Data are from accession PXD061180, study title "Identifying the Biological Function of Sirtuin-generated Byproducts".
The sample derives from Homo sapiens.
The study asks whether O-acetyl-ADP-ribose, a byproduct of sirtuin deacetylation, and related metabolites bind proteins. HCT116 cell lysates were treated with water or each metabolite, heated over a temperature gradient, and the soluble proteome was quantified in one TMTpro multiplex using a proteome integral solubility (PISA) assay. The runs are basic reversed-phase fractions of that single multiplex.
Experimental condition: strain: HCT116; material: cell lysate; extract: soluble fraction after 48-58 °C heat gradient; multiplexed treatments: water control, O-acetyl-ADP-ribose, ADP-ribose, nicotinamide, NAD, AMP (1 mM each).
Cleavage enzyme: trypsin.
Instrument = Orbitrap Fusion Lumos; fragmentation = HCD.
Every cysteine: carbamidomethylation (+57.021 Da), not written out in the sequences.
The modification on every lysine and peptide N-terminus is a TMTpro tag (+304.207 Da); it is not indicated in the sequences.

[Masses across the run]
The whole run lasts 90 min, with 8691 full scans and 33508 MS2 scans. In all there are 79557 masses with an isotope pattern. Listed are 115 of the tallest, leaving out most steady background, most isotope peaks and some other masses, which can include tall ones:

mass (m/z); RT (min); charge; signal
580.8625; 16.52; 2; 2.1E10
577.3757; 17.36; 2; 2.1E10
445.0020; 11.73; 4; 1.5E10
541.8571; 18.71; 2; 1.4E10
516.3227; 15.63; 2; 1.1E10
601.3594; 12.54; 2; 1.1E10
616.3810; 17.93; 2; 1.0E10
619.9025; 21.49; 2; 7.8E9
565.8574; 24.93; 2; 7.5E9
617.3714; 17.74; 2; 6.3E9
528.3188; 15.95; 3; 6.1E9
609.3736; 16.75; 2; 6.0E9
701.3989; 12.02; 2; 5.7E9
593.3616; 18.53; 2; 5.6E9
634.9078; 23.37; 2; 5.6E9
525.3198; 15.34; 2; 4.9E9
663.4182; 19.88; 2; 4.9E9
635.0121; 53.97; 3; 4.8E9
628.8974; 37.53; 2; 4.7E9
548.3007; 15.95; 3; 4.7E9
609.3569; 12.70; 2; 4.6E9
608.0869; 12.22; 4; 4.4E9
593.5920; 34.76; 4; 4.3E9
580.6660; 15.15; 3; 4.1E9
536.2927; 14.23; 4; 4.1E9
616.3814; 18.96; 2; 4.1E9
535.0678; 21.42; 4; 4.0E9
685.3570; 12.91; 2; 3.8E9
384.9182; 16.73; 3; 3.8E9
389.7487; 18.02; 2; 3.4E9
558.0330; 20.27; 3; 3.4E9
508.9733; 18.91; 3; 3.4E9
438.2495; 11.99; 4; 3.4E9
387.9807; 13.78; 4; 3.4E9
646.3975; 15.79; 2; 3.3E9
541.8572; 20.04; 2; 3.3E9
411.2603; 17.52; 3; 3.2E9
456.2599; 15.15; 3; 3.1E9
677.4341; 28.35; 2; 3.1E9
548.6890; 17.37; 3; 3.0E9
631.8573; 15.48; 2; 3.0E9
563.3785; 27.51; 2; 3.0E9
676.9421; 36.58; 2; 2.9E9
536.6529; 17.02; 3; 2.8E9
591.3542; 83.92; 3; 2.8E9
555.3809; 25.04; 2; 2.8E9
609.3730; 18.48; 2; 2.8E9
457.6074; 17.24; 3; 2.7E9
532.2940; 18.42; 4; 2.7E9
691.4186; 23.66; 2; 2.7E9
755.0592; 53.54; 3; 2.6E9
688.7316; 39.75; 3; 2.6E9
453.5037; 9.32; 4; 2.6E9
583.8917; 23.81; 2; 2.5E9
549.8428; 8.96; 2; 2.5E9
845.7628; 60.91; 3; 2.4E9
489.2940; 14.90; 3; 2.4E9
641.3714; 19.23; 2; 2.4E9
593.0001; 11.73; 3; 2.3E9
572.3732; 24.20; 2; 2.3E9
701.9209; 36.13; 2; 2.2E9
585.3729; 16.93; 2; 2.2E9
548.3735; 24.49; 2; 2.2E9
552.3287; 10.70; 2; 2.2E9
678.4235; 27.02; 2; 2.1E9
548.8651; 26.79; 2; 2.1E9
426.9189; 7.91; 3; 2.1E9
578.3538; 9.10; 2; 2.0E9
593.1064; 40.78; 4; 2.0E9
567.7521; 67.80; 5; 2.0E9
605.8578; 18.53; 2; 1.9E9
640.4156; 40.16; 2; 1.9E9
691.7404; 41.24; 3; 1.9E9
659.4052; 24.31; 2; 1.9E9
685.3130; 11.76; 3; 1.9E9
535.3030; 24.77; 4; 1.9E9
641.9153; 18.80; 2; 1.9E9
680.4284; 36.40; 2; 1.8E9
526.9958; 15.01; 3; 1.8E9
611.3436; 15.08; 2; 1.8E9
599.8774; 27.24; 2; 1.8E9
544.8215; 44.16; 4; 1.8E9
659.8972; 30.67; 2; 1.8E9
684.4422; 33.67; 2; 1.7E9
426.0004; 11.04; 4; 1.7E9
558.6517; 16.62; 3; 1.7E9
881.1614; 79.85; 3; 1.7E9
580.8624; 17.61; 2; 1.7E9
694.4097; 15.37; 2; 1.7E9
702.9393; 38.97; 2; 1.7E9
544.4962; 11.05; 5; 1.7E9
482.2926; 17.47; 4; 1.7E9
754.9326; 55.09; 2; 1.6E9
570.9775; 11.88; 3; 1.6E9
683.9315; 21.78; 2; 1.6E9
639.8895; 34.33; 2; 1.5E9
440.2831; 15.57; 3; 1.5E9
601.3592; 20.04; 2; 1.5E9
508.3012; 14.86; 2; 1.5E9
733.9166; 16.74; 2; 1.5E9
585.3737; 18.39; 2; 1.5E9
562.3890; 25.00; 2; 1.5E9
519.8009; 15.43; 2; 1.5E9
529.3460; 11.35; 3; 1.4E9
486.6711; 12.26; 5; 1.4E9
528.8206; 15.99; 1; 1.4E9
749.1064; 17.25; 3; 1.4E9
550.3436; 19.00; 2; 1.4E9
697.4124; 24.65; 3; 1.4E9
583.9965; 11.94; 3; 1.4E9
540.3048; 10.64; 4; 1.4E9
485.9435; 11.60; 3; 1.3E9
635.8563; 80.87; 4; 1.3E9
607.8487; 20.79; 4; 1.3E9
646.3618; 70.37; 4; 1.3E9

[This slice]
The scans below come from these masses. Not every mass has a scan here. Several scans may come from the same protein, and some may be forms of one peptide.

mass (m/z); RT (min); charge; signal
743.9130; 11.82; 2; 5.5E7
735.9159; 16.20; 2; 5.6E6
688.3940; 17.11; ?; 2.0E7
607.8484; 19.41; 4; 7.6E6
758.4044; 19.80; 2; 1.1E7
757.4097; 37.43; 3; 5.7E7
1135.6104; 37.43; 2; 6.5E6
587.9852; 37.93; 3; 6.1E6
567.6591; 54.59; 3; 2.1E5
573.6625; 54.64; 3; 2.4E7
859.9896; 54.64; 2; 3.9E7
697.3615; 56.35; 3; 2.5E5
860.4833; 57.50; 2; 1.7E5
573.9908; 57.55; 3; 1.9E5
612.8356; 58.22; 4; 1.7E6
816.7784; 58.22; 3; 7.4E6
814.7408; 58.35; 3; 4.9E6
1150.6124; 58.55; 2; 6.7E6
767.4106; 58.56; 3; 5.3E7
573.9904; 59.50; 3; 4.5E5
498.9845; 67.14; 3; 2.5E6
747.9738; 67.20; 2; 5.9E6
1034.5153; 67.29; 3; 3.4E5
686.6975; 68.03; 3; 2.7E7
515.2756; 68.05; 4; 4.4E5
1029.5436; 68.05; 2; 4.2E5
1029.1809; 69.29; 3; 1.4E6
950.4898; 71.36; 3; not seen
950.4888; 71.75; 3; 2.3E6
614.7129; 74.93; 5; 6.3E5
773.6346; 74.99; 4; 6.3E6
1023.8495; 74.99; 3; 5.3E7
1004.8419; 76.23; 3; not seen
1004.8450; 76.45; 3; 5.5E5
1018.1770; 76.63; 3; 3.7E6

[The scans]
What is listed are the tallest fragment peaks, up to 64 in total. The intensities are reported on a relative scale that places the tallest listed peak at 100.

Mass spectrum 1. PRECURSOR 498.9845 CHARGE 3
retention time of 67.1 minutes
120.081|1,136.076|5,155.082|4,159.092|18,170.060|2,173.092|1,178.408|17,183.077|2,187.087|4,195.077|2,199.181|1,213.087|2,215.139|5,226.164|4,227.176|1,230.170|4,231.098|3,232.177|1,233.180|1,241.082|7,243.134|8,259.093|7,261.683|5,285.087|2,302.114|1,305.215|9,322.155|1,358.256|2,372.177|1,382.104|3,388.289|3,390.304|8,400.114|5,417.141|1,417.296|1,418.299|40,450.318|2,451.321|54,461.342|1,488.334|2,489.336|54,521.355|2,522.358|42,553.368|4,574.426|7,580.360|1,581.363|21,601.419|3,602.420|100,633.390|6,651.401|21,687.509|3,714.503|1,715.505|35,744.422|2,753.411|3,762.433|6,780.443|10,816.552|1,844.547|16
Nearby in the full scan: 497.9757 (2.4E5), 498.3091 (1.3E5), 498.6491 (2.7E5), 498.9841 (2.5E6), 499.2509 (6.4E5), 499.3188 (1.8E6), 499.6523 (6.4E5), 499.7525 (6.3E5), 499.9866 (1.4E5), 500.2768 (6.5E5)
Assignment: IALLEEAK (confidence 90%); LALLEEAK (confidence 10%)
These differ only by I and L, which have the same mass.
Fragment ions for the leading candidate: 199.18 (int(LL-CO)), 215.14 (int(LE-CO)), 226.16 (y1 2+), 227.18 (int(LL)), 231.10 (int(EE-CO)), 241.08 (int(EE-H2O)), 243.13 (int(LE)), 259.09 (int(EE)), 261.68 (y2 2+), 305.22 (whole tag), 372.18 (int(LEE)), 390.30 (a1), 418.30 (b1), 451.32 (y1), 461.34 (a2), 489.34 (b2), 522.36 (y2), 574.43 (a3), 602.42 (b3), 633.39 (y3-H2O), 651.40 (y3), 687.51 (a4), 715.51 (b4), 762.43 (y4-H2O), 780.44 (y4), 816.55 (a5), 844.55 (b5)

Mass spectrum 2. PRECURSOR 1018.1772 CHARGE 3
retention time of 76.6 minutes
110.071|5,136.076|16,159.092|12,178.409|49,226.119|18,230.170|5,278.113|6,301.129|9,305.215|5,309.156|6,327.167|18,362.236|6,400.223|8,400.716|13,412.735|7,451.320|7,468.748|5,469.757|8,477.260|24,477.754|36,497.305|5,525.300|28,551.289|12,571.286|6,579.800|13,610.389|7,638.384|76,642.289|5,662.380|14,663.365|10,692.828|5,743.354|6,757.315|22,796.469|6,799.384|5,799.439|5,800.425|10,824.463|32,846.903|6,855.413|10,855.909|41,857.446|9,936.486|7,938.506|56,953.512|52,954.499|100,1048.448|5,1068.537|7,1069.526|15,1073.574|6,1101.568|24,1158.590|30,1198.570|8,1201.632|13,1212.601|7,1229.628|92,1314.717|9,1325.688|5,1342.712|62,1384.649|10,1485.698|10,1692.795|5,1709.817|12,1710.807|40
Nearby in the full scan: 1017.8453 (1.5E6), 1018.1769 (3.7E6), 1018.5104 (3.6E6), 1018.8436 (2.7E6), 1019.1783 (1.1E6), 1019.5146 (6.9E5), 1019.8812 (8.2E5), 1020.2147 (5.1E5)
Assignment: GYIWNYGAIPQTWEDPGHN[Ammonia-loss]DK (confidence 70%)
Fragment ions: 110.07 (imm. H), 136.08 (imm. Y), 159.09 (imm. W), 226.12 (int(PQ)), 278.11 (int(NY)), 301.13 (int(WN)), 305.22 (whole tag), 309.16 (int(PQT-H2O)), 327.17 (int(PQT)), 362.24 (b1), 400.72 (y4 2+), 451.32 (y1), 468.75 (y6-H2O 2+), 477.75 (y6 2+), 497.31 (a2), 525.30 (b2), 610.39 (a3), 638.38 (b3), 642.29 (int(PQTWE)), 663.37 (y3), 692.83 (y9 2+), 743.35 (y10 2+), 757.32 (int(PQTWED)), 796.47 (a4), 800.43 (y4), 824.46 (b4), 846.90 (y12-H2O 2+), 855.91 (y12 2+), 857.45 (y5), 936.49 (y6-H2O), 938.51 (b5), 954.50 (y6), 1069.53 (y7), 1073.57 (a6), 1101.57 (b6), 1158.59 (b7), 1198.57 (y8), 1201.63 (a8), 1212.60 (b8-NH3), 1229.63 (b8), 1314.72 (a9), 1325.69 (b9-NH3), 1342.71 (b9), 1384.65 (y9), 1485.70 (y10), 1692.80 (y12-H2O), 1710.81 (y12)

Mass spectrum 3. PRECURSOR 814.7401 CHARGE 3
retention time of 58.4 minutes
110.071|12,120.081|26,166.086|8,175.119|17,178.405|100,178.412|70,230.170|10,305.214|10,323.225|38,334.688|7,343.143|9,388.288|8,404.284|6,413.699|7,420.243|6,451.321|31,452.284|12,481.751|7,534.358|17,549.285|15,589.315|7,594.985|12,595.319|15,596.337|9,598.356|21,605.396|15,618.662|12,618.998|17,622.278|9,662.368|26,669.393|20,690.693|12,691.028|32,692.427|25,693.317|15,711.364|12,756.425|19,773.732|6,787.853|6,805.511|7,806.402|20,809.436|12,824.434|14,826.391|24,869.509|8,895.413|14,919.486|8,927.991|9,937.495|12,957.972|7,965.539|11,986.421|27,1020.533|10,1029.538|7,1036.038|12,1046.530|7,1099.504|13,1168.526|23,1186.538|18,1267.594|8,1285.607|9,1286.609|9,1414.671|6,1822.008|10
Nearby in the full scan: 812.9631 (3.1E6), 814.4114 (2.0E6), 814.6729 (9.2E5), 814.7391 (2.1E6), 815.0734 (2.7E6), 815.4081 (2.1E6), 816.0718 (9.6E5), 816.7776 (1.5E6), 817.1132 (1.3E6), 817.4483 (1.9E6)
Assignment: FGSDDCLSVQCLSAM[Oxidation]K (confidence 99%)
Fragment ions: 120.08 (imm. F), 305.21 (whole tag), 451.32 (y1), 452.28 (b1), 534.36 (y2-CH4SO), 596.34 (b3), 598.36 (y2), 605.40 (y3-CH4SO), 669.39 (y3), 692.43 (y4-CH4SO), 711.36 (b4), 756.43 (y4), 805.51 (y5-CH4SO), 826.39 (b5), 869.51 (y5), 965.54 (y6-CH4SO), 986.42 (b6), 1029.54 (y6), 1099.50 (b7), 1168.53 (b8-H2O), 1186.54 (b8), 1267.59 (b9-H2O), 1285.61 (b9), 1286.61 (b9 M+1)

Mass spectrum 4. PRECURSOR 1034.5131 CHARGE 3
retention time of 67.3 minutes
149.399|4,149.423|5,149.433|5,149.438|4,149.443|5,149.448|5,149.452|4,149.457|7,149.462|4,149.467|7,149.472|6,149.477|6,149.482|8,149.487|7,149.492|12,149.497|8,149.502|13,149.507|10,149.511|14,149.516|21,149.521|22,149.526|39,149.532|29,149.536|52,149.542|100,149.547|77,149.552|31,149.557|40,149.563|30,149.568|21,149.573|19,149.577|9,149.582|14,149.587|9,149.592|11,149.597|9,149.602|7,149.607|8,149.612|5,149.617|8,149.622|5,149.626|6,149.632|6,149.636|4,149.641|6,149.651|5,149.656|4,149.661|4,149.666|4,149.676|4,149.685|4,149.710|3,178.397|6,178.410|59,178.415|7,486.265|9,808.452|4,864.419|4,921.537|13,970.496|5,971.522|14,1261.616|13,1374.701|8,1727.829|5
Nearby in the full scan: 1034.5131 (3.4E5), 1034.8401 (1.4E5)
Assignment: no reliable match

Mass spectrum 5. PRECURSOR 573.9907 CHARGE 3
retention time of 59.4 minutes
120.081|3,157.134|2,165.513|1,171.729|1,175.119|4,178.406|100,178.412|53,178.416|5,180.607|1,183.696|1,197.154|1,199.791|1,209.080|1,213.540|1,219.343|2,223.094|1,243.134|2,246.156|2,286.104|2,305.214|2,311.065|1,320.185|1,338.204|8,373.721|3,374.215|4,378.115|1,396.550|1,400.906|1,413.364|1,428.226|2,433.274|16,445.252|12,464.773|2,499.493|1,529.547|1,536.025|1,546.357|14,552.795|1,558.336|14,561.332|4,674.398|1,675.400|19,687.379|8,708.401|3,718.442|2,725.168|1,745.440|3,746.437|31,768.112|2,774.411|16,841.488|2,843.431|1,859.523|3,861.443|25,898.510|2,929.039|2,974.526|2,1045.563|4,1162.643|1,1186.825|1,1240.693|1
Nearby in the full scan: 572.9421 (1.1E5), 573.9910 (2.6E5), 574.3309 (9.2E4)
Assignment: QLQ[Deamidated]ALSSELAQAR (confidence 99%)
Fragment ions: 175.12 (y1), 243.13 (int(LQ[Deamidated])), 246.16 (y2), 305.21 (whole tag), 374.22 (y3), 428.23 (y4-NH3), 433.27 (b1), 445.25 (y4), 546.36 (b2), 558.34 (y5), 675.40 (b3), 687.38 (y6), 718.44 (a4), 746.44 (b4), 774.41 (y7), 843.43 (y8-H2O), 859.52 (b5), 861.44 (y8), 974.53 (y9), 1045.56 (y10)

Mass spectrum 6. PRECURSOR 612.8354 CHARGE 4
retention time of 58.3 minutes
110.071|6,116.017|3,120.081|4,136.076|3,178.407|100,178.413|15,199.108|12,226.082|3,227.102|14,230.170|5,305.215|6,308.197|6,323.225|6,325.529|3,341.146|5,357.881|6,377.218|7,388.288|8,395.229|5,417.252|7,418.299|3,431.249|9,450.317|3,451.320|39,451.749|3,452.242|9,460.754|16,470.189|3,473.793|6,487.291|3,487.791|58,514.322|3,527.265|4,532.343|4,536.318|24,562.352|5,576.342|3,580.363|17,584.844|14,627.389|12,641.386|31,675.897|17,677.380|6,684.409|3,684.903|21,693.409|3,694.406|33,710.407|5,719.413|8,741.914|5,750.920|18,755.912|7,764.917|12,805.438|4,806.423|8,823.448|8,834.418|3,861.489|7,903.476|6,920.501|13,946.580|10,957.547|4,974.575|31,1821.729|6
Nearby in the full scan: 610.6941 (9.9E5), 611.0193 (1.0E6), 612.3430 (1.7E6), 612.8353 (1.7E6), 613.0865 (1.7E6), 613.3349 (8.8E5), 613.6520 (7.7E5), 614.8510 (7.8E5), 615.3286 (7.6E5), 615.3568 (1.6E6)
Assignment: RDWVIPPISCPENEK (confidence 99%)
Fragment ions: 199.11 (int(PE-CO)), 227.10 (int(PE)), 305.22 (whole tag), 308.20 (int(IPP)), 341.15 (int(PEN)), 395.23 (int(PPIS)), 431.25 (b4 2+), 451.32 (y1), 451.75 (y5-H2O 2+), 452.24 (y5-NH3 2+), 460.75 (y5 2+), 470.19 (int(PENE)), 487.79 (b5 2+), 536.32 (b6 2+), 562.35 (y2-H2O), 576.34 (b2), 580.36 (y2), 584.84 (b7 2+), 641.39 (b8 2+), 675.90 (b9-H2O 2+), 677.38 (y3-NH3), 684.90 (b9 2+), 694.41 (y3), 755.91 (b10-H2O 2+), 764.92 (b10 2+), 805.44 (y4-H2O), 806.42 (y4-NH3), 823.45 (y4), 861.49 (b4), 903.48 (y5-NH3), 920.50 (y5), 946.58 (a5), 957.55 (b5-NH3), 974.58 (b5)

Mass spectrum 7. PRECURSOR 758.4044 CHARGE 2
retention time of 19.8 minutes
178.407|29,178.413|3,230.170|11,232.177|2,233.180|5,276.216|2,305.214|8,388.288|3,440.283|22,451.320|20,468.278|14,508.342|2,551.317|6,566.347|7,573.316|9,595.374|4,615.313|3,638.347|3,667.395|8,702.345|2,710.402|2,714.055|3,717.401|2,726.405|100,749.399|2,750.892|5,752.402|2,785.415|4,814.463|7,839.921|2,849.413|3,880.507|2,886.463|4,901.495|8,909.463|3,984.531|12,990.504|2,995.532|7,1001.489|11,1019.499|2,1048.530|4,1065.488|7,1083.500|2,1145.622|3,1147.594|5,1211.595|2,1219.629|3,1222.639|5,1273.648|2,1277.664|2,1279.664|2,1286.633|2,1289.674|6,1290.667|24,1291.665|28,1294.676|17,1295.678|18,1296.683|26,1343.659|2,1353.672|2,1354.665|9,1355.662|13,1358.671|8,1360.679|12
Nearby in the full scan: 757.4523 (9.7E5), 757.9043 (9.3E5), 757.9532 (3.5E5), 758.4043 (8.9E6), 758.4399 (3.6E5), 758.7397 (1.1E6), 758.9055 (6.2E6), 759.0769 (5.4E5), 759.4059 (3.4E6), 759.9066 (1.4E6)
Assignment: YM[Oxidation]SFTDK (confidence 99%)
Fragment ions: 305.21 (whole tag), 440.28 (a1), 451.32 (y1), 468.28 (b1), 551.32 (b2-CH4SO), 566.35 (y2), 615.31 (b2), 638.35 (b3-CH4SO), 667.40 (y3), 702.35 (b3), 726.41 (precursor-CH4SO 2+), 749.40 (precursor-H2O 2+), 785.42 (b4-CH4SO), 814.46 (y4), 849.41 (b4), 886.46 (b5-CH4SO), 901.50 (y5), 984.53 (y6-CH4SO), 1001.49 (b6-CH4SO), 1048.53 (y6), 1065.49 (b6)

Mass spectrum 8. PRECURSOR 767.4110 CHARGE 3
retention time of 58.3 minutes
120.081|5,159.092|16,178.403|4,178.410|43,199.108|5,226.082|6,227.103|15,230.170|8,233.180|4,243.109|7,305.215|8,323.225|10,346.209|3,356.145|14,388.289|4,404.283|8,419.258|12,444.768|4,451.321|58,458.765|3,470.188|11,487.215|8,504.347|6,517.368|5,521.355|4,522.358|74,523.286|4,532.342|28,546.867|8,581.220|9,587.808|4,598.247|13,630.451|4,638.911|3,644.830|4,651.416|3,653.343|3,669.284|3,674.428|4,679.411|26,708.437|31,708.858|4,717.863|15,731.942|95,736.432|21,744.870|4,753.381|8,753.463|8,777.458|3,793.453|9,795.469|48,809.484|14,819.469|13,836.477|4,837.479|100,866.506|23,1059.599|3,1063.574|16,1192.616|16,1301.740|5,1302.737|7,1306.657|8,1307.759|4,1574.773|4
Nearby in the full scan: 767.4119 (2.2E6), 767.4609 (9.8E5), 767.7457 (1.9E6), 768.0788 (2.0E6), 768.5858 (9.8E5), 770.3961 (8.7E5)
Assignment: NIFGTPEENQASWAK (confidence 99%)
Fragment ions: 120.08 (imm. F), 159.09 (imm. W), 199.11 (int(TP)), 227.10 (int(PE)), 243.11 (int(NQ)), 305.22 (whole tag), 346.21 (y3-NH3 2+), 356.15 (int(PEE)), 419.26 (b1), 451.32 (y1), 470.19 (int(PEEN)), 504.35 (a2), 522.36 (y2), 532.34 (b2), 598.25 (int(PEENQ)), 651.42 (a3), 669.28 (int(PEENQA)), 679.41 (b3), 708.44 (y3), 736.43 (b4), 777.46 (y4-H2O), 795.47 (y4), 809.48 (a5), 819.47 (b5-H2O), 837.48 (b5), 866.51 (y5), 1063.57 (b7), 1192.62 (b8), 1306.66 (b9), 1574.77 (b12-H2O)

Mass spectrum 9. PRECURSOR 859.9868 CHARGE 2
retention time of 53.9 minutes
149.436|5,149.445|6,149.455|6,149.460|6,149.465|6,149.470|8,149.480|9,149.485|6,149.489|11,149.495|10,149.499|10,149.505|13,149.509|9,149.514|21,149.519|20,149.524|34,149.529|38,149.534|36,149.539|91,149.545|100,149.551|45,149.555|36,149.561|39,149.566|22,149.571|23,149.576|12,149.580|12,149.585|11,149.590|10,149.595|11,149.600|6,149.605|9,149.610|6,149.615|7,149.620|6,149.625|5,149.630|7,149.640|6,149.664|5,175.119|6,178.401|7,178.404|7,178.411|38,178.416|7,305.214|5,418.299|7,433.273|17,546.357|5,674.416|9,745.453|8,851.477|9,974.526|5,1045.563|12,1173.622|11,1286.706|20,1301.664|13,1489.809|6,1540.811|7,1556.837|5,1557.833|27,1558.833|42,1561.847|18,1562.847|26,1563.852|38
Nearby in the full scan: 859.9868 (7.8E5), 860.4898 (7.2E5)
Against scan 5, this peptide measures about 0.99 Da lighter. The peaks in common include that scan's b1, b2, y1, y9 and y10. Moved by the same mass: that scan's b3 to 674.42, b4 to 745.45.
Assignment: QLQALSSELAQAR (confidence 90%)
Fragment ions: 175.12 (y1), 305.21 (whole tag), 433.27 (b1), 546.36 (b2), 674.42 (b3), 745.45 (b4), 851.48 (precursor-NH3 2+), 974.53 (y9), 1045.56 (y10), 1173.62 (y11), 1286.71 (y12)

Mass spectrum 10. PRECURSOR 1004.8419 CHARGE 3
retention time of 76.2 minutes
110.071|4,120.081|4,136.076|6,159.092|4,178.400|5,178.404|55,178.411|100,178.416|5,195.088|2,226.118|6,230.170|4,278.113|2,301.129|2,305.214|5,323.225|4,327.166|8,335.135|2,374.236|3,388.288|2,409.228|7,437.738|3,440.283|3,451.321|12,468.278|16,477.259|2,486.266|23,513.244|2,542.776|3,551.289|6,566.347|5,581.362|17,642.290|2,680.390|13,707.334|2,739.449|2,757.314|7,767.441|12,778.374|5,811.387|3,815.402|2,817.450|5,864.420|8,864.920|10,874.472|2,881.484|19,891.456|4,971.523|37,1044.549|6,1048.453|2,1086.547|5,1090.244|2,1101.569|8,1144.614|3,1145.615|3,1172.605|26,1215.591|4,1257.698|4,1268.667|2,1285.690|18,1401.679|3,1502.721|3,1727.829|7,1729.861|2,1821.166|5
Assignment: YIWNYGAIPQTWEDPGHNDK (confidence 99%)
Fragment ions: 110.07 (imm. H), 136.08 (imm. Y), 159.09 (imm. W), 195.09 (int(GH)), 226.12 (int(PQ)), 278.11 (int(NY)), 301.13 (int(WN)), 305.21 (whole tag), 327.17 (int(PQT)), 335.14 (int(NYG)), 409.23 (y4 2+), 437.74 (y5 2+), 440.28 (a1), 451.32 (y1), 468.28 (b1), 477.26 (y6-H2O 2+), 486.27 (y6 2+), 513.24 (int(PQTW)), 566.35 (y2), 581.36 (b2), 642.29 (int(PQTWE)), 680.39 (y3), 739.45 (a3), 757.31 (int(PQTWED)), 767.44 (b3), 811.39 (y18 3+), 817.45 (y4), 864.42 (y12 2+), 864.92 (y12 2+ M+1), 874.47 (y5), 881.48 (b4), 971.52 (y6), 1044.55 (b5), 1086.55 (y7), 1101.57 (b6), 1144.61 (a7), 1145.62 (a7 M+1), 1172.61 (b7), 1215.59 (y8), 1257.70 (a8), 1268.67 (b8-NH3), 1285.69 (b8), 1401.68 (y9), 1502.72 (y10), 1727.83 (y12)

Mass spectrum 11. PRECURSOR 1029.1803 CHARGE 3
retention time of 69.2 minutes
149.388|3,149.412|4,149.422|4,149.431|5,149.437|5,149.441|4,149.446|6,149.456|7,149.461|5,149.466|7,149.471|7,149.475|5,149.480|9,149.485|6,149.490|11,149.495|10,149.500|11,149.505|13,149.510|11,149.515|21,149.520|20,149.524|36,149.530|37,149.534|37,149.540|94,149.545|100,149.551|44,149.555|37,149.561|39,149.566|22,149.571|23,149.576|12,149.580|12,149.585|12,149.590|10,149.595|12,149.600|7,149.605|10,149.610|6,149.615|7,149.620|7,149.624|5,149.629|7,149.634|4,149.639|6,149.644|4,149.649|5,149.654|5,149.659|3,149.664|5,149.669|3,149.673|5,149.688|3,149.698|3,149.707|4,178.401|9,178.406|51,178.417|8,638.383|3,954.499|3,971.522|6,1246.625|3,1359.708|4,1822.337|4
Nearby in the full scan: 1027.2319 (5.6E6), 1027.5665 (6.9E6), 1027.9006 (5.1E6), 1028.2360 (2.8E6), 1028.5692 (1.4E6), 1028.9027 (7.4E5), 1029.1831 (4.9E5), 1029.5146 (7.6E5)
Assignment: unknown

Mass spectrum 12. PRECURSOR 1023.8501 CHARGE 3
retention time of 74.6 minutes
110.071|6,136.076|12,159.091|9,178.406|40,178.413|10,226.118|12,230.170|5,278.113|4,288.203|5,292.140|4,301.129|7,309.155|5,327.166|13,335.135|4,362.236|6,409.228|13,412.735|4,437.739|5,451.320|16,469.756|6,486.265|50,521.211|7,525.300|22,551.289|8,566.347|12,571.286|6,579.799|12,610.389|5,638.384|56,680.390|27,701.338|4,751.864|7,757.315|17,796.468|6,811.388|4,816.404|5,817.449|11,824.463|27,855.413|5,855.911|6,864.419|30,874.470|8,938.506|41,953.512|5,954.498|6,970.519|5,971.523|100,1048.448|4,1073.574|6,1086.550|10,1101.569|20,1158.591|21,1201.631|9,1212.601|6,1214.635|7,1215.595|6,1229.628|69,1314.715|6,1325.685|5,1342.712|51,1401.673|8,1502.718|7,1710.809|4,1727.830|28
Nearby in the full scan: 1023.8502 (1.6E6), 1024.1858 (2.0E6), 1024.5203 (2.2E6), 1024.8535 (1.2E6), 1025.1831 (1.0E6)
Relative to scan 10, this peptide measures about 57.02 Da heavier. Shared peaks include scan 10's y6 2+, y7, y8, y9, y10, y12, y12 2+ and y18 3+. Shifted by that mass: scan 10's b1 to 525.30 (b2 here), b2 to 638.38 (b3 here), b3 to 824.46 (b4 here), b4 to 938.51 (b5 here), b5 to 1101.57 (b6 here).
Assignment: GYIWNYGAIPQTWEDPGHNDK (confidence 99%)
Fragment ions: 110.07 (imm. H), 136.08 (imm. Y), 159.09 (imm. W), 226.12 (int(PQ)), 278.11 (int(NY)), 292.14 (int(PGH)), 301.13 (int(WN)), 309.16 (int(PQT-H2O)), 327.17 (int(PQT)), 335.14 (int(NYG)), 362.24 (b1), 409.23 (y4 2+), 437.74 (y5 2+), 451.32 (y1), 486.27 (y6 2+), 521.21 (int(WNYG)), 525.30 (b2), 566.35 (y2), 610.39 (a3), 638.38 (b3), 680.39 (y3), 701.34 (y9 2+), 751.86 (y10 2+), 757.32 (int(PQTWED)), 796.47 (a4), 811.39 (y18 3+), 817.45 (y4), 824.46 (b4), 855.41 (y12-H2O 2+), 855.91 (y12-NH3 2+), 864.42 (y12 2+), 874.47 (y5), 938.51 (b5), 953.51 (y6-H2O), 954.50 (y6-NH3), 971.52 (y6), 1073.57 (a6), 1086.55 (y7), 1101.57 (b6), 1158.59 (b7), 1201.63 (a8), 1212.60 (b8-NH3), 1215.60 (y8), 1229.63 (b8), 1314.72 (a9), 1325.69 (b9-NH3), 1342.71 (b9), 1401.67 (y9), 1502.72 (y10), 1710.81 (y12-NH3), 1727.83 (y12)

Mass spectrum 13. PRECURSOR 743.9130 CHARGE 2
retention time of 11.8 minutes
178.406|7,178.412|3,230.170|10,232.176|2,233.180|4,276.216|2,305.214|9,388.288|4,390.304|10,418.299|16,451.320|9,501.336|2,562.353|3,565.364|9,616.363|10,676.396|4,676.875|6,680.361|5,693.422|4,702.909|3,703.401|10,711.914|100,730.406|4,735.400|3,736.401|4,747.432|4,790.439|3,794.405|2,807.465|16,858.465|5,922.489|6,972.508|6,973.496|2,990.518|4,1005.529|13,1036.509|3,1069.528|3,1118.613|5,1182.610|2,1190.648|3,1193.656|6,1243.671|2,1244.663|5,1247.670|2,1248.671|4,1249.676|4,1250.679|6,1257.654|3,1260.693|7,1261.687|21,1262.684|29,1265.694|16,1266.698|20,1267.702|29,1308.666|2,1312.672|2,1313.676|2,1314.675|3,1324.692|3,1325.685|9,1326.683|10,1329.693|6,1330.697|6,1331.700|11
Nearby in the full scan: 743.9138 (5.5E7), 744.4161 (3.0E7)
Assignment: LM[Oxidation]DNQNK (confidence 99%)
Fragment ions: 305.21 (whole tag), 390.30 (a1), 418.30 (b1), 451.32 (y1), 501.34 (b2-CH4SO), 565.36 (y2), 616.36 (b3-CH4SO), 676.40 (y3-NH3), 680.36 (b3), 693.42 (y3), 711.91 (precursor-CH4SO 2+), 730.41 (b4-CH4SO), 735.40 (precursor-NH3 2+), 790.44 (y4-NH3), 794.41 (b4), 807.47 (y4), 858.47 (b5-CH4SO), 922.49 (y5), 972.51 (b6-CH4SO), 1005.53 (y6-CH4SO), 1036.51 (b6), 1069.53 (y6)

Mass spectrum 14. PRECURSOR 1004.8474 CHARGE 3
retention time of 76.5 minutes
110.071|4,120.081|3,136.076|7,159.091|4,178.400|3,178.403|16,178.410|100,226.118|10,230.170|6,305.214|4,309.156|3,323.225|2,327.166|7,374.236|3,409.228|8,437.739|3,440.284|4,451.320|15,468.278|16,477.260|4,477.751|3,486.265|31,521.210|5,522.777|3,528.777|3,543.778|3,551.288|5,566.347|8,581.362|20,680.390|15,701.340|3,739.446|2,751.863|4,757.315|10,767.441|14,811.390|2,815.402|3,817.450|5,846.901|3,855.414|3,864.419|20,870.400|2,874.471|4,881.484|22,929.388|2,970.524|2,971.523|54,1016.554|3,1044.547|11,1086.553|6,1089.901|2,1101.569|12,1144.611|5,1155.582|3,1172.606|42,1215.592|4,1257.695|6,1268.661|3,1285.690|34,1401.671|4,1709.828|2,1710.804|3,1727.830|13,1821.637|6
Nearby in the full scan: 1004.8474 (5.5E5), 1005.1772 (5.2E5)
Same precursor as scan 10 and at about the same time. Shared peaks include that scan's y6, y6 2+, y7, y8, y9, y12, y12 2+ and y18 3+.
Assignment: YIWNYGAIPQTWEDPGHNDK (confidence 99%)
Fragment ions: 110.07 (imm. H), 136.08 (imm. Y), 159.09 (imm. W), 226.12 (int(PQ)), 305.21 (whole tag), 309.16 (int(PQT-H2O)), 327.17 (int(PQT)), 409.23 (y4 2+), 437.74 (y5 2+), 440.28 (a1), 451.32 (y1), 468.28 (b1), 477.26 (y6-H2O 2+), 477.75 (y6-NH3 2+), 486.27 (y6 2+), 521.21 (int(PGHND)), 543.78 (y7 2+), 566.35 (y2), 581.36 (b2), 680.39 (y3), 701.34 (y9 2+), 739.45 (a3), 751.86 (y10 2+), 757.32 (int(PQTWED)), 767.44 (b3), 811.39 (y18 3+), 817.45 (y4), 855.41 (y12-H2O 2+), 864.42 (y12 2+), 874.47 (y5), 881.48 (b4), 971.52 (y6), 1016.55 (a5), 1044.55 (b5), 1086.55 (y7), 1101.57 (b6), 1144.61 (a7), 1155.58 (b7-NH3), 1172.61 (b7), 1215.59 (y8), 1257.70 (a8), 1268.66 (b8-NH3), 1285.69 (b8), 1401.67 (y9), 1709.83 (y12-H2O), 1710.80 (y12-NH3), 1727.83 (y12)

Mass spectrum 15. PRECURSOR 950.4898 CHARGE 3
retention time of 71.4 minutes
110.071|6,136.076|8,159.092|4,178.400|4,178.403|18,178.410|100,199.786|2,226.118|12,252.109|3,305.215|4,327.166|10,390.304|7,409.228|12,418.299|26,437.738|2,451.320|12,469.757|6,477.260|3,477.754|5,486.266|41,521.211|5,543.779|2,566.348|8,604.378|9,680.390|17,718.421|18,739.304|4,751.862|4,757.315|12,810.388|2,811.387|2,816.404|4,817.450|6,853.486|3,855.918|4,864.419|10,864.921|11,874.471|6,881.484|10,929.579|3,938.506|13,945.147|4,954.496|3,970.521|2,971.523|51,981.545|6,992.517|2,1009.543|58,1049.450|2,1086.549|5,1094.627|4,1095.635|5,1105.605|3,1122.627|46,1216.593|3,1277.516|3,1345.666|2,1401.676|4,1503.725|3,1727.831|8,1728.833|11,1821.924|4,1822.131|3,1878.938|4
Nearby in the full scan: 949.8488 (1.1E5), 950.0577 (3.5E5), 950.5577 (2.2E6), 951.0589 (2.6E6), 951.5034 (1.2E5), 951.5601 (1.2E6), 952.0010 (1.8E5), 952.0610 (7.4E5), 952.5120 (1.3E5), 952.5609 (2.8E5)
Compared with scan 10, the neutral mass is about 163.06 Da lighter. Shared peaks include scan 10's y5 2+, y6, y6 2+, y7, y9, y12, y12 2+ and y18 3+. Shifted by that mass: that scan's b2 to 418.30 (b1 here), b3 to 604.38 (b2 here), b4 to 718.42 (b3 here), b5 to 881.48 (b4 here), b6 to 938.51 (b5 here).
Assignment: IWNYGAIPQTWEDPGHNDK (confidence 99%)
Fragment ions: 110.07 (imm. H), 136.08 (imm. Y), 159.09 (imm. W), 226.12 (int(PQ)), 252.11 (int(HN)), 305.22 (whole tag), 327.17 (int(PQT)), 390.30 (a1), 409.23 (y4 2+), 418.30 (b1), 437.74 (y5 2+), 451.32 (y1), 477.26 (y6-H2O 2+), 477.75 (y6-NH3 2+), 486.27 (y6 2+), 521.21 (int(WNYG)), 543.78 (y7 2+), 566.35 (y2), 604.38 (b2), 680.39 (y3), 718.42 (b3), 751.86 (y10 2+), 757.32 (int(PQTWED)), 811.39 (y18 3+), 817.45 (y4), 853.49 (a4), 864.42 (y12 2+), 864.92 (y12 2+ M+1), 874.47 (y5), 881.48 (b4), 938.51 (b5), 954.50 (y6-NH3), 971.52 (y6), 981.55 (a6), 992.52 (b6-NH3), 1009.54 (b6), 1086.55 (y7), 1094.63 (a7), 1095.64 (a7 M+1), 1105.61 (b7-NH3), 1122.63 (b7), 1216.59 (y18 2+), 1401.68 (y9), 1727.83 (y12), 1728.83 (y12 M+1), 1878.94 (b13)

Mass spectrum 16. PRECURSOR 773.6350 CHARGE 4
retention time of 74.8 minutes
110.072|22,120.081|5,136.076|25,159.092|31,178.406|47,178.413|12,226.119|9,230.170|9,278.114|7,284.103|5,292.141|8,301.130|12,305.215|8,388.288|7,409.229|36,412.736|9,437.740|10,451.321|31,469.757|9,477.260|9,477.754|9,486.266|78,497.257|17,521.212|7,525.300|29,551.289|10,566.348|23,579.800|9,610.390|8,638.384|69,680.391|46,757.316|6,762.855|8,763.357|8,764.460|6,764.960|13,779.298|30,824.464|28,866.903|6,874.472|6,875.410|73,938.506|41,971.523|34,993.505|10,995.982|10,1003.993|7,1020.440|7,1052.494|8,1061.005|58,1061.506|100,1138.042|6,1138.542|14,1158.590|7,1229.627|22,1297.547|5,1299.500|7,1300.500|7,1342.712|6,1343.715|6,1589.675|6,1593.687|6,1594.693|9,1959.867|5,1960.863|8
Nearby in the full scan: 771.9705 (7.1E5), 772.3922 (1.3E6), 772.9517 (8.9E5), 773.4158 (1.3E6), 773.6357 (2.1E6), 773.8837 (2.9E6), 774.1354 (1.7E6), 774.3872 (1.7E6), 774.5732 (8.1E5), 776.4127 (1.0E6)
Compared with scan 12, the neutral mass is about 21.98 Da heavier. The peaks in common include that scan's y1, y2, y3, y4 2+, y5, y5 2+, y6 and y6 2+. Moved by the same mass, divided by the ion's charge: scan 12's y10 2+ to 762.86, y12 2+ to 875.41.
Assignment: GYIWNYGAIPQTWEDPGHNDK and a sodium ion in place of a proton (+21.982 Da), position not fixed by the fragments (confidence 90%)
Fragment ions: 110.07 (imm. H), 136.08 (imm. Y), 159.09 (imm. W), 226.12 (int(PQ)), 278.11 (int(NY)), 292.14 (int(PGH)), 301.13 (int(WN)), 305.22 (whole tag), 409.23 (y4 2+), 437.74 (y5 2+), 451.32 (y1), 477.26 (y6-H2O 2+), 477.75 (y6-NH3 2+), 486.27 (y6 2+), 521.21 (int(WNYG)), 525.30 (b2), 566.35 (y2), 610.39 (a3), 638.38 (b3), 680.39 (y3), 762.86 (y10 2+), 763.36 (y10 2+ M+1), 779.30 (int(PQTWE[Cation:Na]D)), 824.46 (b4), 866.90 (y12-NH3 2+), 874.47 (y5), 875.41 (y12 2+), 938.51 (b5), 971.52 (y6), 995.98 (y15 2+), 1158.59 (b7), 1229.63 (b8), 1342.71 (b9), 1343.72 (b9 M+1)

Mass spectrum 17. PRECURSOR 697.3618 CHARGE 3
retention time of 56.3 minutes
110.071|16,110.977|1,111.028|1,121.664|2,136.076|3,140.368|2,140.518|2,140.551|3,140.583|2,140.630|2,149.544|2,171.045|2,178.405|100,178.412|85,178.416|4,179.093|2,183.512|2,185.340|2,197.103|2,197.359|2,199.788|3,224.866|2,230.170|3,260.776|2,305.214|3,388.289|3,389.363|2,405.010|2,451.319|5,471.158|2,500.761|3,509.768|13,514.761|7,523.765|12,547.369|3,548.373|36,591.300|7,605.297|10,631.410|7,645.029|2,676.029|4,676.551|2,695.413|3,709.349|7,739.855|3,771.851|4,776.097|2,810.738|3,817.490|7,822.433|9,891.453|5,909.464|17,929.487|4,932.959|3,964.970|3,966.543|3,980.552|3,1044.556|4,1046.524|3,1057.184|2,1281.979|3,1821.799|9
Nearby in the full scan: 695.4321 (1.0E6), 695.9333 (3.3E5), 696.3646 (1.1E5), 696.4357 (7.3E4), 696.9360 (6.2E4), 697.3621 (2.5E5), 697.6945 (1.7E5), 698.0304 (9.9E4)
Assignment: ADW[Dioxidation]LSHYWM[Oxidation]PK (confidence 85%)
Fragment ions: 110.07 (imm. H), 136.08 (imm. Y), 305.21 (whole tag), 451.32 (y1), 514.76 (b6-H2O 2+), 523.77 (b6 2+), 548.37 (y2), 605.30 (b7 2+), 631.41 (y3-CH4SO), 676.03 (precursor-CH4SO 3+), 695.41 (y3), 709.35 (b3), 771.85 (b9 2+), 817.49 (y4-CH4SO), 822.43 (b4), 891.45 (b5-H2O), 909.46 (b5), 980.55 (y5-CH4SO), 1044.56 (y5), 1046.52 (b6)

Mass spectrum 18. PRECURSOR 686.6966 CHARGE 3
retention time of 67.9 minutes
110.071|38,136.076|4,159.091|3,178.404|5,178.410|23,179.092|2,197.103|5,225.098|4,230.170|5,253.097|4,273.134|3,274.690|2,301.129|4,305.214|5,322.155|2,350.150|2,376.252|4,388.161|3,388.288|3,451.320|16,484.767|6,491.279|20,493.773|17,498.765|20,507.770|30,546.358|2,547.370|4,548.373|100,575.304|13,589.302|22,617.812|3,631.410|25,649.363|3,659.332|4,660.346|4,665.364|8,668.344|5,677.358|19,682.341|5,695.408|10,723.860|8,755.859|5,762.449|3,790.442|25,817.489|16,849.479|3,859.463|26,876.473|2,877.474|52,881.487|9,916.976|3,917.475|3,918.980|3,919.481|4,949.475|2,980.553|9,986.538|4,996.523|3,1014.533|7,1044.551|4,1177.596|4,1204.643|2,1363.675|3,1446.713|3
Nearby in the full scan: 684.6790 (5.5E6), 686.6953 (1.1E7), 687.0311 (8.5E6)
Compared with scan 17, the neutral mass is about 32.00 Da lighter. Shared peaks include that scan's y1, y2, y3 and y5. Moved by the same mass, divided by the ion's charge: that scan's b3 to 677.36, b4 to 790.44, b5 to 877.47, b6 to 1014.53, b6 2+ to 507.77.
Assignment: ADWLSHYWM[Oxidation]PK (confidence 99%)
Fragment ions: 110.07 (imm. H), 136.08 (imm. Y), 159.09 (imm. W), 197.10 (int(SH-CO)), 225.10 (int(SH)), 273.13 (int(HY-CO)), 274.69 (y2 2+), 301.13 (int(HY)), 305.21 (whole tag), 322.16 (int(YW-CO)), 350.15 (int(YW)), 376.25 (b1), 388.16 (int(SHY)), 451.32 (y1), 491.28 (b2), 498.77 (b6-H2O 2+), 507.77 (b6 2+), 548.37 (y2), 589.30 (b7 2+), 631.41 (y3-CH4SO), 649.36 (a3), 665.36 (precursor-CH4SO 3+), 677.36 (b3), 682.34 (b8 2+), 695.41 (y3), 755.86 (b9 2+), 762.45 (a4), 790.44 (b4), 817.49 (y4-CH4SO), 849.48 (a5), 859.46 (b5-H2O), 877.47 (b5), 881.49 (y4), 980.55 (y5-CH4SO), 986.54 (a6), 996.52 (b6-H2O), 1014.53 (b6), 1044.55 (y5), 1177.60 (b7), 1204.64 (y7-CH4SO), 1363.68 (b8), 1446.71 (b9-CH4SO)

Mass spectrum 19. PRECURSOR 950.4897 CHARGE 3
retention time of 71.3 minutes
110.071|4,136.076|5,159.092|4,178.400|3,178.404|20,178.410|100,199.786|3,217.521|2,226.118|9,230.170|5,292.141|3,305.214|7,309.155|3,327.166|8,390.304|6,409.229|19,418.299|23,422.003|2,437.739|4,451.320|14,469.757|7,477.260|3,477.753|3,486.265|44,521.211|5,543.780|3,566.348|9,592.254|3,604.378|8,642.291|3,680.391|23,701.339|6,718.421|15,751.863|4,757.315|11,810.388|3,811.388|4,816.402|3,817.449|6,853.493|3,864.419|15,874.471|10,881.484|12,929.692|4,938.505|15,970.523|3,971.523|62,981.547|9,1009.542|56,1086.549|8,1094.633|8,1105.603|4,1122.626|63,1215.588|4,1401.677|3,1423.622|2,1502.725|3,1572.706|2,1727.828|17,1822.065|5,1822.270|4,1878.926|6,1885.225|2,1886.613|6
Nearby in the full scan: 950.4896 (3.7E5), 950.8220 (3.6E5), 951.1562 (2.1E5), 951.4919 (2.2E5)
The same precursor as scan 15 and at about the same time. The peaks in common include that scan's y6 2+, y7, y7 2+, y9, y10 2+, y12, y12 2+ and y18 3+.
Assignment: IWNYGAIPQTWEDPGHNDK (confidence 99%)
Fragment ions: 110.07 (imm. H), 136.08 (imm. Y), 159.09 (imm. W), 226.12 (int(PQ)), 292.14 (int(PGH)), 305.21 (whole tag), 309.16 (int(PQT-H2O)), 327.17 (int(PQT)), 390.30 (a1), 409.23 (y4 2+), 418.30 (b1), 437.74 (y5 2+), 451.32 (y1), 477.26 (y6-H2O 2+), 477.75 (y6-NH3 2+), 486.27 (y6 2+), 521.21 (int(WNYG)), 543.78 (y7 2+), 566.35 (y2), 604.38 (b2), 642.29 (int(PQTWE)), 680.39 (y3), 701.34 (y9 2+), 718.42 (b3), 751.86 (y10 2+), 757.32 (int(PQTWED)), 811.39 (y18 3+), 817.45 (y4), 853.49 (a4), 864.42 (y12 2+), 874.47 (y5), 881.48 (b4), 938.51 (b5), 971.52 (y6), 981.55 (a6), 1009.54 (b6), 1086.55 (y7), 1094.63 (a7), 1105.60 (b7-NH3), 1122.63 (b7), 1215.59 (y8), 1401.68 (y9), 1502.73 (y10), 1727.83 (y12), 1878.93 (b13)

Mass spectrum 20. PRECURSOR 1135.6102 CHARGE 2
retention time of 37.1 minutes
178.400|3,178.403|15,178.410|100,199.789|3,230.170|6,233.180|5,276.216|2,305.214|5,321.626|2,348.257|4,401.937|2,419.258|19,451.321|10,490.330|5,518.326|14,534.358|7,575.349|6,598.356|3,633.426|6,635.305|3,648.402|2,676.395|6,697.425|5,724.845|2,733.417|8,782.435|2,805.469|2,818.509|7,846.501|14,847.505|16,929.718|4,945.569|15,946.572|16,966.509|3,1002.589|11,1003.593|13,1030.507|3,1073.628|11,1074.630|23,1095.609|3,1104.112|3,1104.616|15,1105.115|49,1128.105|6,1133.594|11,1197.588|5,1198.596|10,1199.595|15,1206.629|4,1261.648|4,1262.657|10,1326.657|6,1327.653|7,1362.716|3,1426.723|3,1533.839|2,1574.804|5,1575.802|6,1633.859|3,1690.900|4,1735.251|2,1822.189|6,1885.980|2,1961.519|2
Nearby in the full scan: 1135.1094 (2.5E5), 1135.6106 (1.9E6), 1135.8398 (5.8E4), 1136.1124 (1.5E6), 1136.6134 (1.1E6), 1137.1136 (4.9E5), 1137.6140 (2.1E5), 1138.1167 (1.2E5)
Assignment: NVGTGLVGAPACGDVM[Oxidation]K (confidence 99%)
Fragment ions: 305.21 (whole tag), 419.26 (b1), 451.32 (y1), 490.33 (a2), 518.33 (b2), 534.36 (y2-CH4SO), 575.35 (b3), 598.36 (y2), 633.43 (y3-CH4SO), 648.40 (a4), 676.40 (b4), 697.43 (y3), 733.42 (b5), 805.47 (y5-CH4SO), 818.51 (a6), 846.50 (b6), 945.57 (b7), 946.57 (b7 M+1), 1002.59 (b8), 1003.59 (b8 M+1), 1073.63 (b9), 1133.59 (y8-CH4SO), 1197.59 (y8), 1261.65 (y10-CH4SO)

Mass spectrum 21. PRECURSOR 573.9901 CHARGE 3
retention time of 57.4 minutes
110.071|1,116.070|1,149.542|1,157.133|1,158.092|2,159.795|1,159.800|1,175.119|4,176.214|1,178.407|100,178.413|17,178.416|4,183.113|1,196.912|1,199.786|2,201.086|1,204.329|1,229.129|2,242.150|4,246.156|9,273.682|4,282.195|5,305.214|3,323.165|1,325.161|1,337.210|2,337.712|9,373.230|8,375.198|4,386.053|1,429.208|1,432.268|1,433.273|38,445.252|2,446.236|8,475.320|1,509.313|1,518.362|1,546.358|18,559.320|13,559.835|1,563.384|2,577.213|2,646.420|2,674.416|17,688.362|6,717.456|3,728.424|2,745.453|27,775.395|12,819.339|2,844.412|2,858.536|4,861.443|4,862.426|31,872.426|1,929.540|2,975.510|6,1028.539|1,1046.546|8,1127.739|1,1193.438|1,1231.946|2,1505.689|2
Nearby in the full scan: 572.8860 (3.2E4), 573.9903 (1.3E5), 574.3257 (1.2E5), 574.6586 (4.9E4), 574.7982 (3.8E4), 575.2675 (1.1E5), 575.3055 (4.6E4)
The same precursor as scan 5, but 2 min earlier. A modification may sit on another residue here, which would move the fragments between the two sites. The peaks in common include that scan's b1, b2, y1 and y2.
Assignment: QLQALSSELAQ[Deamidated]AR (confidence 99%)
Fragment ions: 158.09 (y1-NH3), 175.12 (y1), 201.09 (int(AQ[Deamidated])), 229.13 (y2-NH3), 242.15 (int(LQ)), 246.16 (y2), 305.21 (whole tag), 375.20 (y3), 429.21 (y4-NH3), 433.27 (b1), 446.24 (y4), 518.36 (a2), 546.36 (b2), 559.32 (y5), 646.42 (a3), 674.42 (b3), 688.36 (y6), 717.46 (a4), 728.42 (b4-NH3), 745.45 (b4), 775.40 (y7), 844.41 (y8-H2O), 858.54 (b5), 862.43 (y8), 975.51 (y9), 1028.54 (y10-H2O), 1046.55 (y10)

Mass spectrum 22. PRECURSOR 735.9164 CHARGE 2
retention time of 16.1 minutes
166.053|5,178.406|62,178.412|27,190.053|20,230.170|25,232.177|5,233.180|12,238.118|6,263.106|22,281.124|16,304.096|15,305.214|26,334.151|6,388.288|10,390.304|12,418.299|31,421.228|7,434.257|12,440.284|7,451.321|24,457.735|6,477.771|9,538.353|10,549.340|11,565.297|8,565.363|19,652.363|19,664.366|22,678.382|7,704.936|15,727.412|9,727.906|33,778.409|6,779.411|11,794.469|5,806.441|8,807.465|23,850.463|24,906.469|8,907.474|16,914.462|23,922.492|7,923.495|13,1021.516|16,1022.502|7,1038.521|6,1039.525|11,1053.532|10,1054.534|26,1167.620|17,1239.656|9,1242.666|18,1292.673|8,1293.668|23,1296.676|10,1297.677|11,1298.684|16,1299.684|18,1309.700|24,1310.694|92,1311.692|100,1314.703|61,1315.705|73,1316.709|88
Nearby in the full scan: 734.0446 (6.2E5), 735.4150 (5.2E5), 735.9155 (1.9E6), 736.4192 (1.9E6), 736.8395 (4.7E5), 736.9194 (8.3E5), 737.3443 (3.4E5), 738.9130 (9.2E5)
Compared with scan 13, this peptide measures about 15.99 Da lighter. Shared peaks include that scan's b1, y1, y2, y4 and y5. Moved by the same mass: scan 13's b3 to 664.37, b4 to 778.41, y6 to 1053.53.
Assignment: LMDNQNK (confidence 90%)
Fragment ions: 305.21 (whole tag), 390.30 (a1), 418.30 (b1), 451.32 (y1), 549.34 (b2), 565.36 (y2), 664.37 (b3), 778.41 (b4), 807.47 (y4), 906.47 (b5), 922.49 (y5), 1053.53 (y6)

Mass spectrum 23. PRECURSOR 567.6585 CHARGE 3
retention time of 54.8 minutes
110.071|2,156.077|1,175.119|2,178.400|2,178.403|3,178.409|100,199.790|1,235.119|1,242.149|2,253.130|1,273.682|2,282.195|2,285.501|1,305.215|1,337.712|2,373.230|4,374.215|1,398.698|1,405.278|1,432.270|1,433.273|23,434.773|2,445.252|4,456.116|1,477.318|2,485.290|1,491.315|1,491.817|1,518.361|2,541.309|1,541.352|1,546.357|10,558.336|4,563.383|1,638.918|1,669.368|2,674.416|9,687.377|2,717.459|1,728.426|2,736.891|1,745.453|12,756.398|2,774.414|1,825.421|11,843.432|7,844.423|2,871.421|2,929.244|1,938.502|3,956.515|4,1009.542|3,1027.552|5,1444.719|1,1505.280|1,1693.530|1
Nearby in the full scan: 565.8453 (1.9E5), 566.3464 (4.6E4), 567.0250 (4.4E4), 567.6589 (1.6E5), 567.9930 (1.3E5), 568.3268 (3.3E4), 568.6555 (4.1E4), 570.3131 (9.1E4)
Against scan 9, the neutral mass is about 18.01 Da lighter. Shared peaks include scan 9's b1, b2, b3, b4 and y1. Shifted by that mass: scan 9's y9 to 956.52, y10 to 1027.55.
Assignment: QLQALS[Dehydrated]SELAQAR (confidence 70%); QLQALSS[Dehydrated]ELAQAR (confidence 15%)
The doubt is over which residue is modified.
Fragment ions for the leading candidate: 175.12 (y1), 242.15 (int(LQ)), 305.22 (whole tag), 374.22 (y3), 405.28 (a1), 433.27 (b1), 445.25 (y4), 518.36 (a2), 541.31 (y5-NH3), 546.36 (b2), 558.34 (y5), 669.37 (y6-H2O), 674.42 (b3), 687.38 (y6), 717.46 (a4), 728.43 (b4-NH3), 745.45 (b4), 756.40 (y7-H2O), 774.41 (y7), 825.42 (y8-H2O), 843.43 (y8), 938.50 (y9-H2O), 956.52 (y9), 1009.54 (y10-H2O), 1027.55 (y10)

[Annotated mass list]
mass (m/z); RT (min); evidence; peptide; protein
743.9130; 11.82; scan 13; LM[Oxidation]DNQNK; CDH1
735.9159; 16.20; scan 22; LMDNQNK; CDH1
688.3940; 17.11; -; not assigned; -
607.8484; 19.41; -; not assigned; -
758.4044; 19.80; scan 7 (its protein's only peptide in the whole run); YM[Oxidation]SFTDK; PAK1 (rests on one peptide)
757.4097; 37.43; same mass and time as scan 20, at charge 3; NVGTGLVGAPACGDVM[Oxidation]K; ISCU
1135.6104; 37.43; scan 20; NVGTGLVGAPACGDVM[Oxidation]K; ISCU
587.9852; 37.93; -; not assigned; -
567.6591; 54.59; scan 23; QLQALS[Dehydrated]SELAQAR (site uncertain); RDX
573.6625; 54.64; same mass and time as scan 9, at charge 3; QLQALSSELAQAR; RDX
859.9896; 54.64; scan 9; QLQALSSELAQAR; RDX
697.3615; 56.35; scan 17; ADW[Dioxidation]LSHYWM[Oxidation]PK; ASNS
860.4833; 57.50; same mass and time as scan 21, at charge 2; QLQALSSELAQ[Deamidated]AR; RDX
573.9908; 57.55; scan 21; QLQALSSELAQ[Deamidated]AR; RDX
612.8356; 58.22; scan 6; RDWVIPPISCPENEK; CDH1
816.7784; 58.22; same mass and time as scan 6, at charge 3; RDWVIPPISCPENEK; CDH1
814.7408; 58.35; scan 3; FGSDDCLSVQCLSAM[Oxidation]K; ASNS
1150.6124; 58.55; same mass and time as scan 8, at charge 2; NIFGTPEENQASWAK; JPT1
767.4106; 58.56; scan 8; NIFGTPEENQASWAK; JPT1
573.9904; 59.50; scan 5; QLQ[Deamidated]ALSSELAQAR; RDX
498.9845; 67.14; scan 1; IALLEEAK; RDX (or a close relative)
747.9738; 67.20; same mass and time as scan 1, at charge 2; IALLEEAK; RDX (or a close relative)
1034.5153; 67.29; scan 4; not assigned; -
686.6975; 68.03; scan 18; ADWLSHYWM[Oxidation]PK; ASNS
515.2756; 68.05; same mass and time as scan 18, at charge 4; ADWLSHYWM[Oxidation]PK; ASNS
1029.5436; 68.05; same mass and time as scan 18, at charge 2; ADWLSHYWM[Oxidation]PK; ASNS
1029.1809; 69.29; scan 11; not assigned; -
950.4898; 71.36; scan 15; IWNYGAIPQTWEDPGHNDK; PPA1
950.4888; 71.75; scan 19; IWNYGAIPQTWEDPGHNDK; PPA1
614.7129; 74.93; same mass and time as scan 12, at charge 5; GYIWNYGAIPQTWEDPGHNDK; PPA1
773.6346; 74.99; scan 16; GYIWNYGAIPQTWEDPGHNDK and a sodium ion in place of a proton (+21.982 Da), position not fixed by the fragments; PPA1
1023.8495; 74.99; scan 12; GYIWNYGAIPQTWEDPGHNDK; PPA1
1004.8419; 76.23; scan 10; YIWNYGAIPQTWEDPGHNDK; PPA1
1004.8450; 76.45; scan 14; YIWNYGAIPQTWEDPGHNDK; PPA1
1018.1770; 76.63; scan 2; GYIWNYGAIPQTWEDPGHN[Ammonia-loss]DK (uncertain); PPA1, if the peptide is right

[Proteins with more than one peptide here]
- Scans 1, 5, 9, 21 and 23: 2 peptides of Radixin (RDX, P35241). These scans cover residues 428-435 and 527-539 of its 583 residues. 1 of the peptides could also come from a close relative.
- Scans 3, 17 and 18: 2 peptides of Asparagine synthetase [glutamine-hydrolyzing] (ASNS, P08243). These scans cover residues 8-23 and 530-540 of its 561 residues.
- Scans 6, 13 and 22: 2 peptides of Cadherin-1 (CDH1, P12830). These scans cover residues 154-168 and 669-675 of its 882 residues.
- Scans 10, 12, 14, 15, 16 and 19: 3 peptides of Inorganic pyrophosphatase (PPA1, Q15181). These scans cover residues 89-109 of its 289 residues. Scan 2 may belong here too.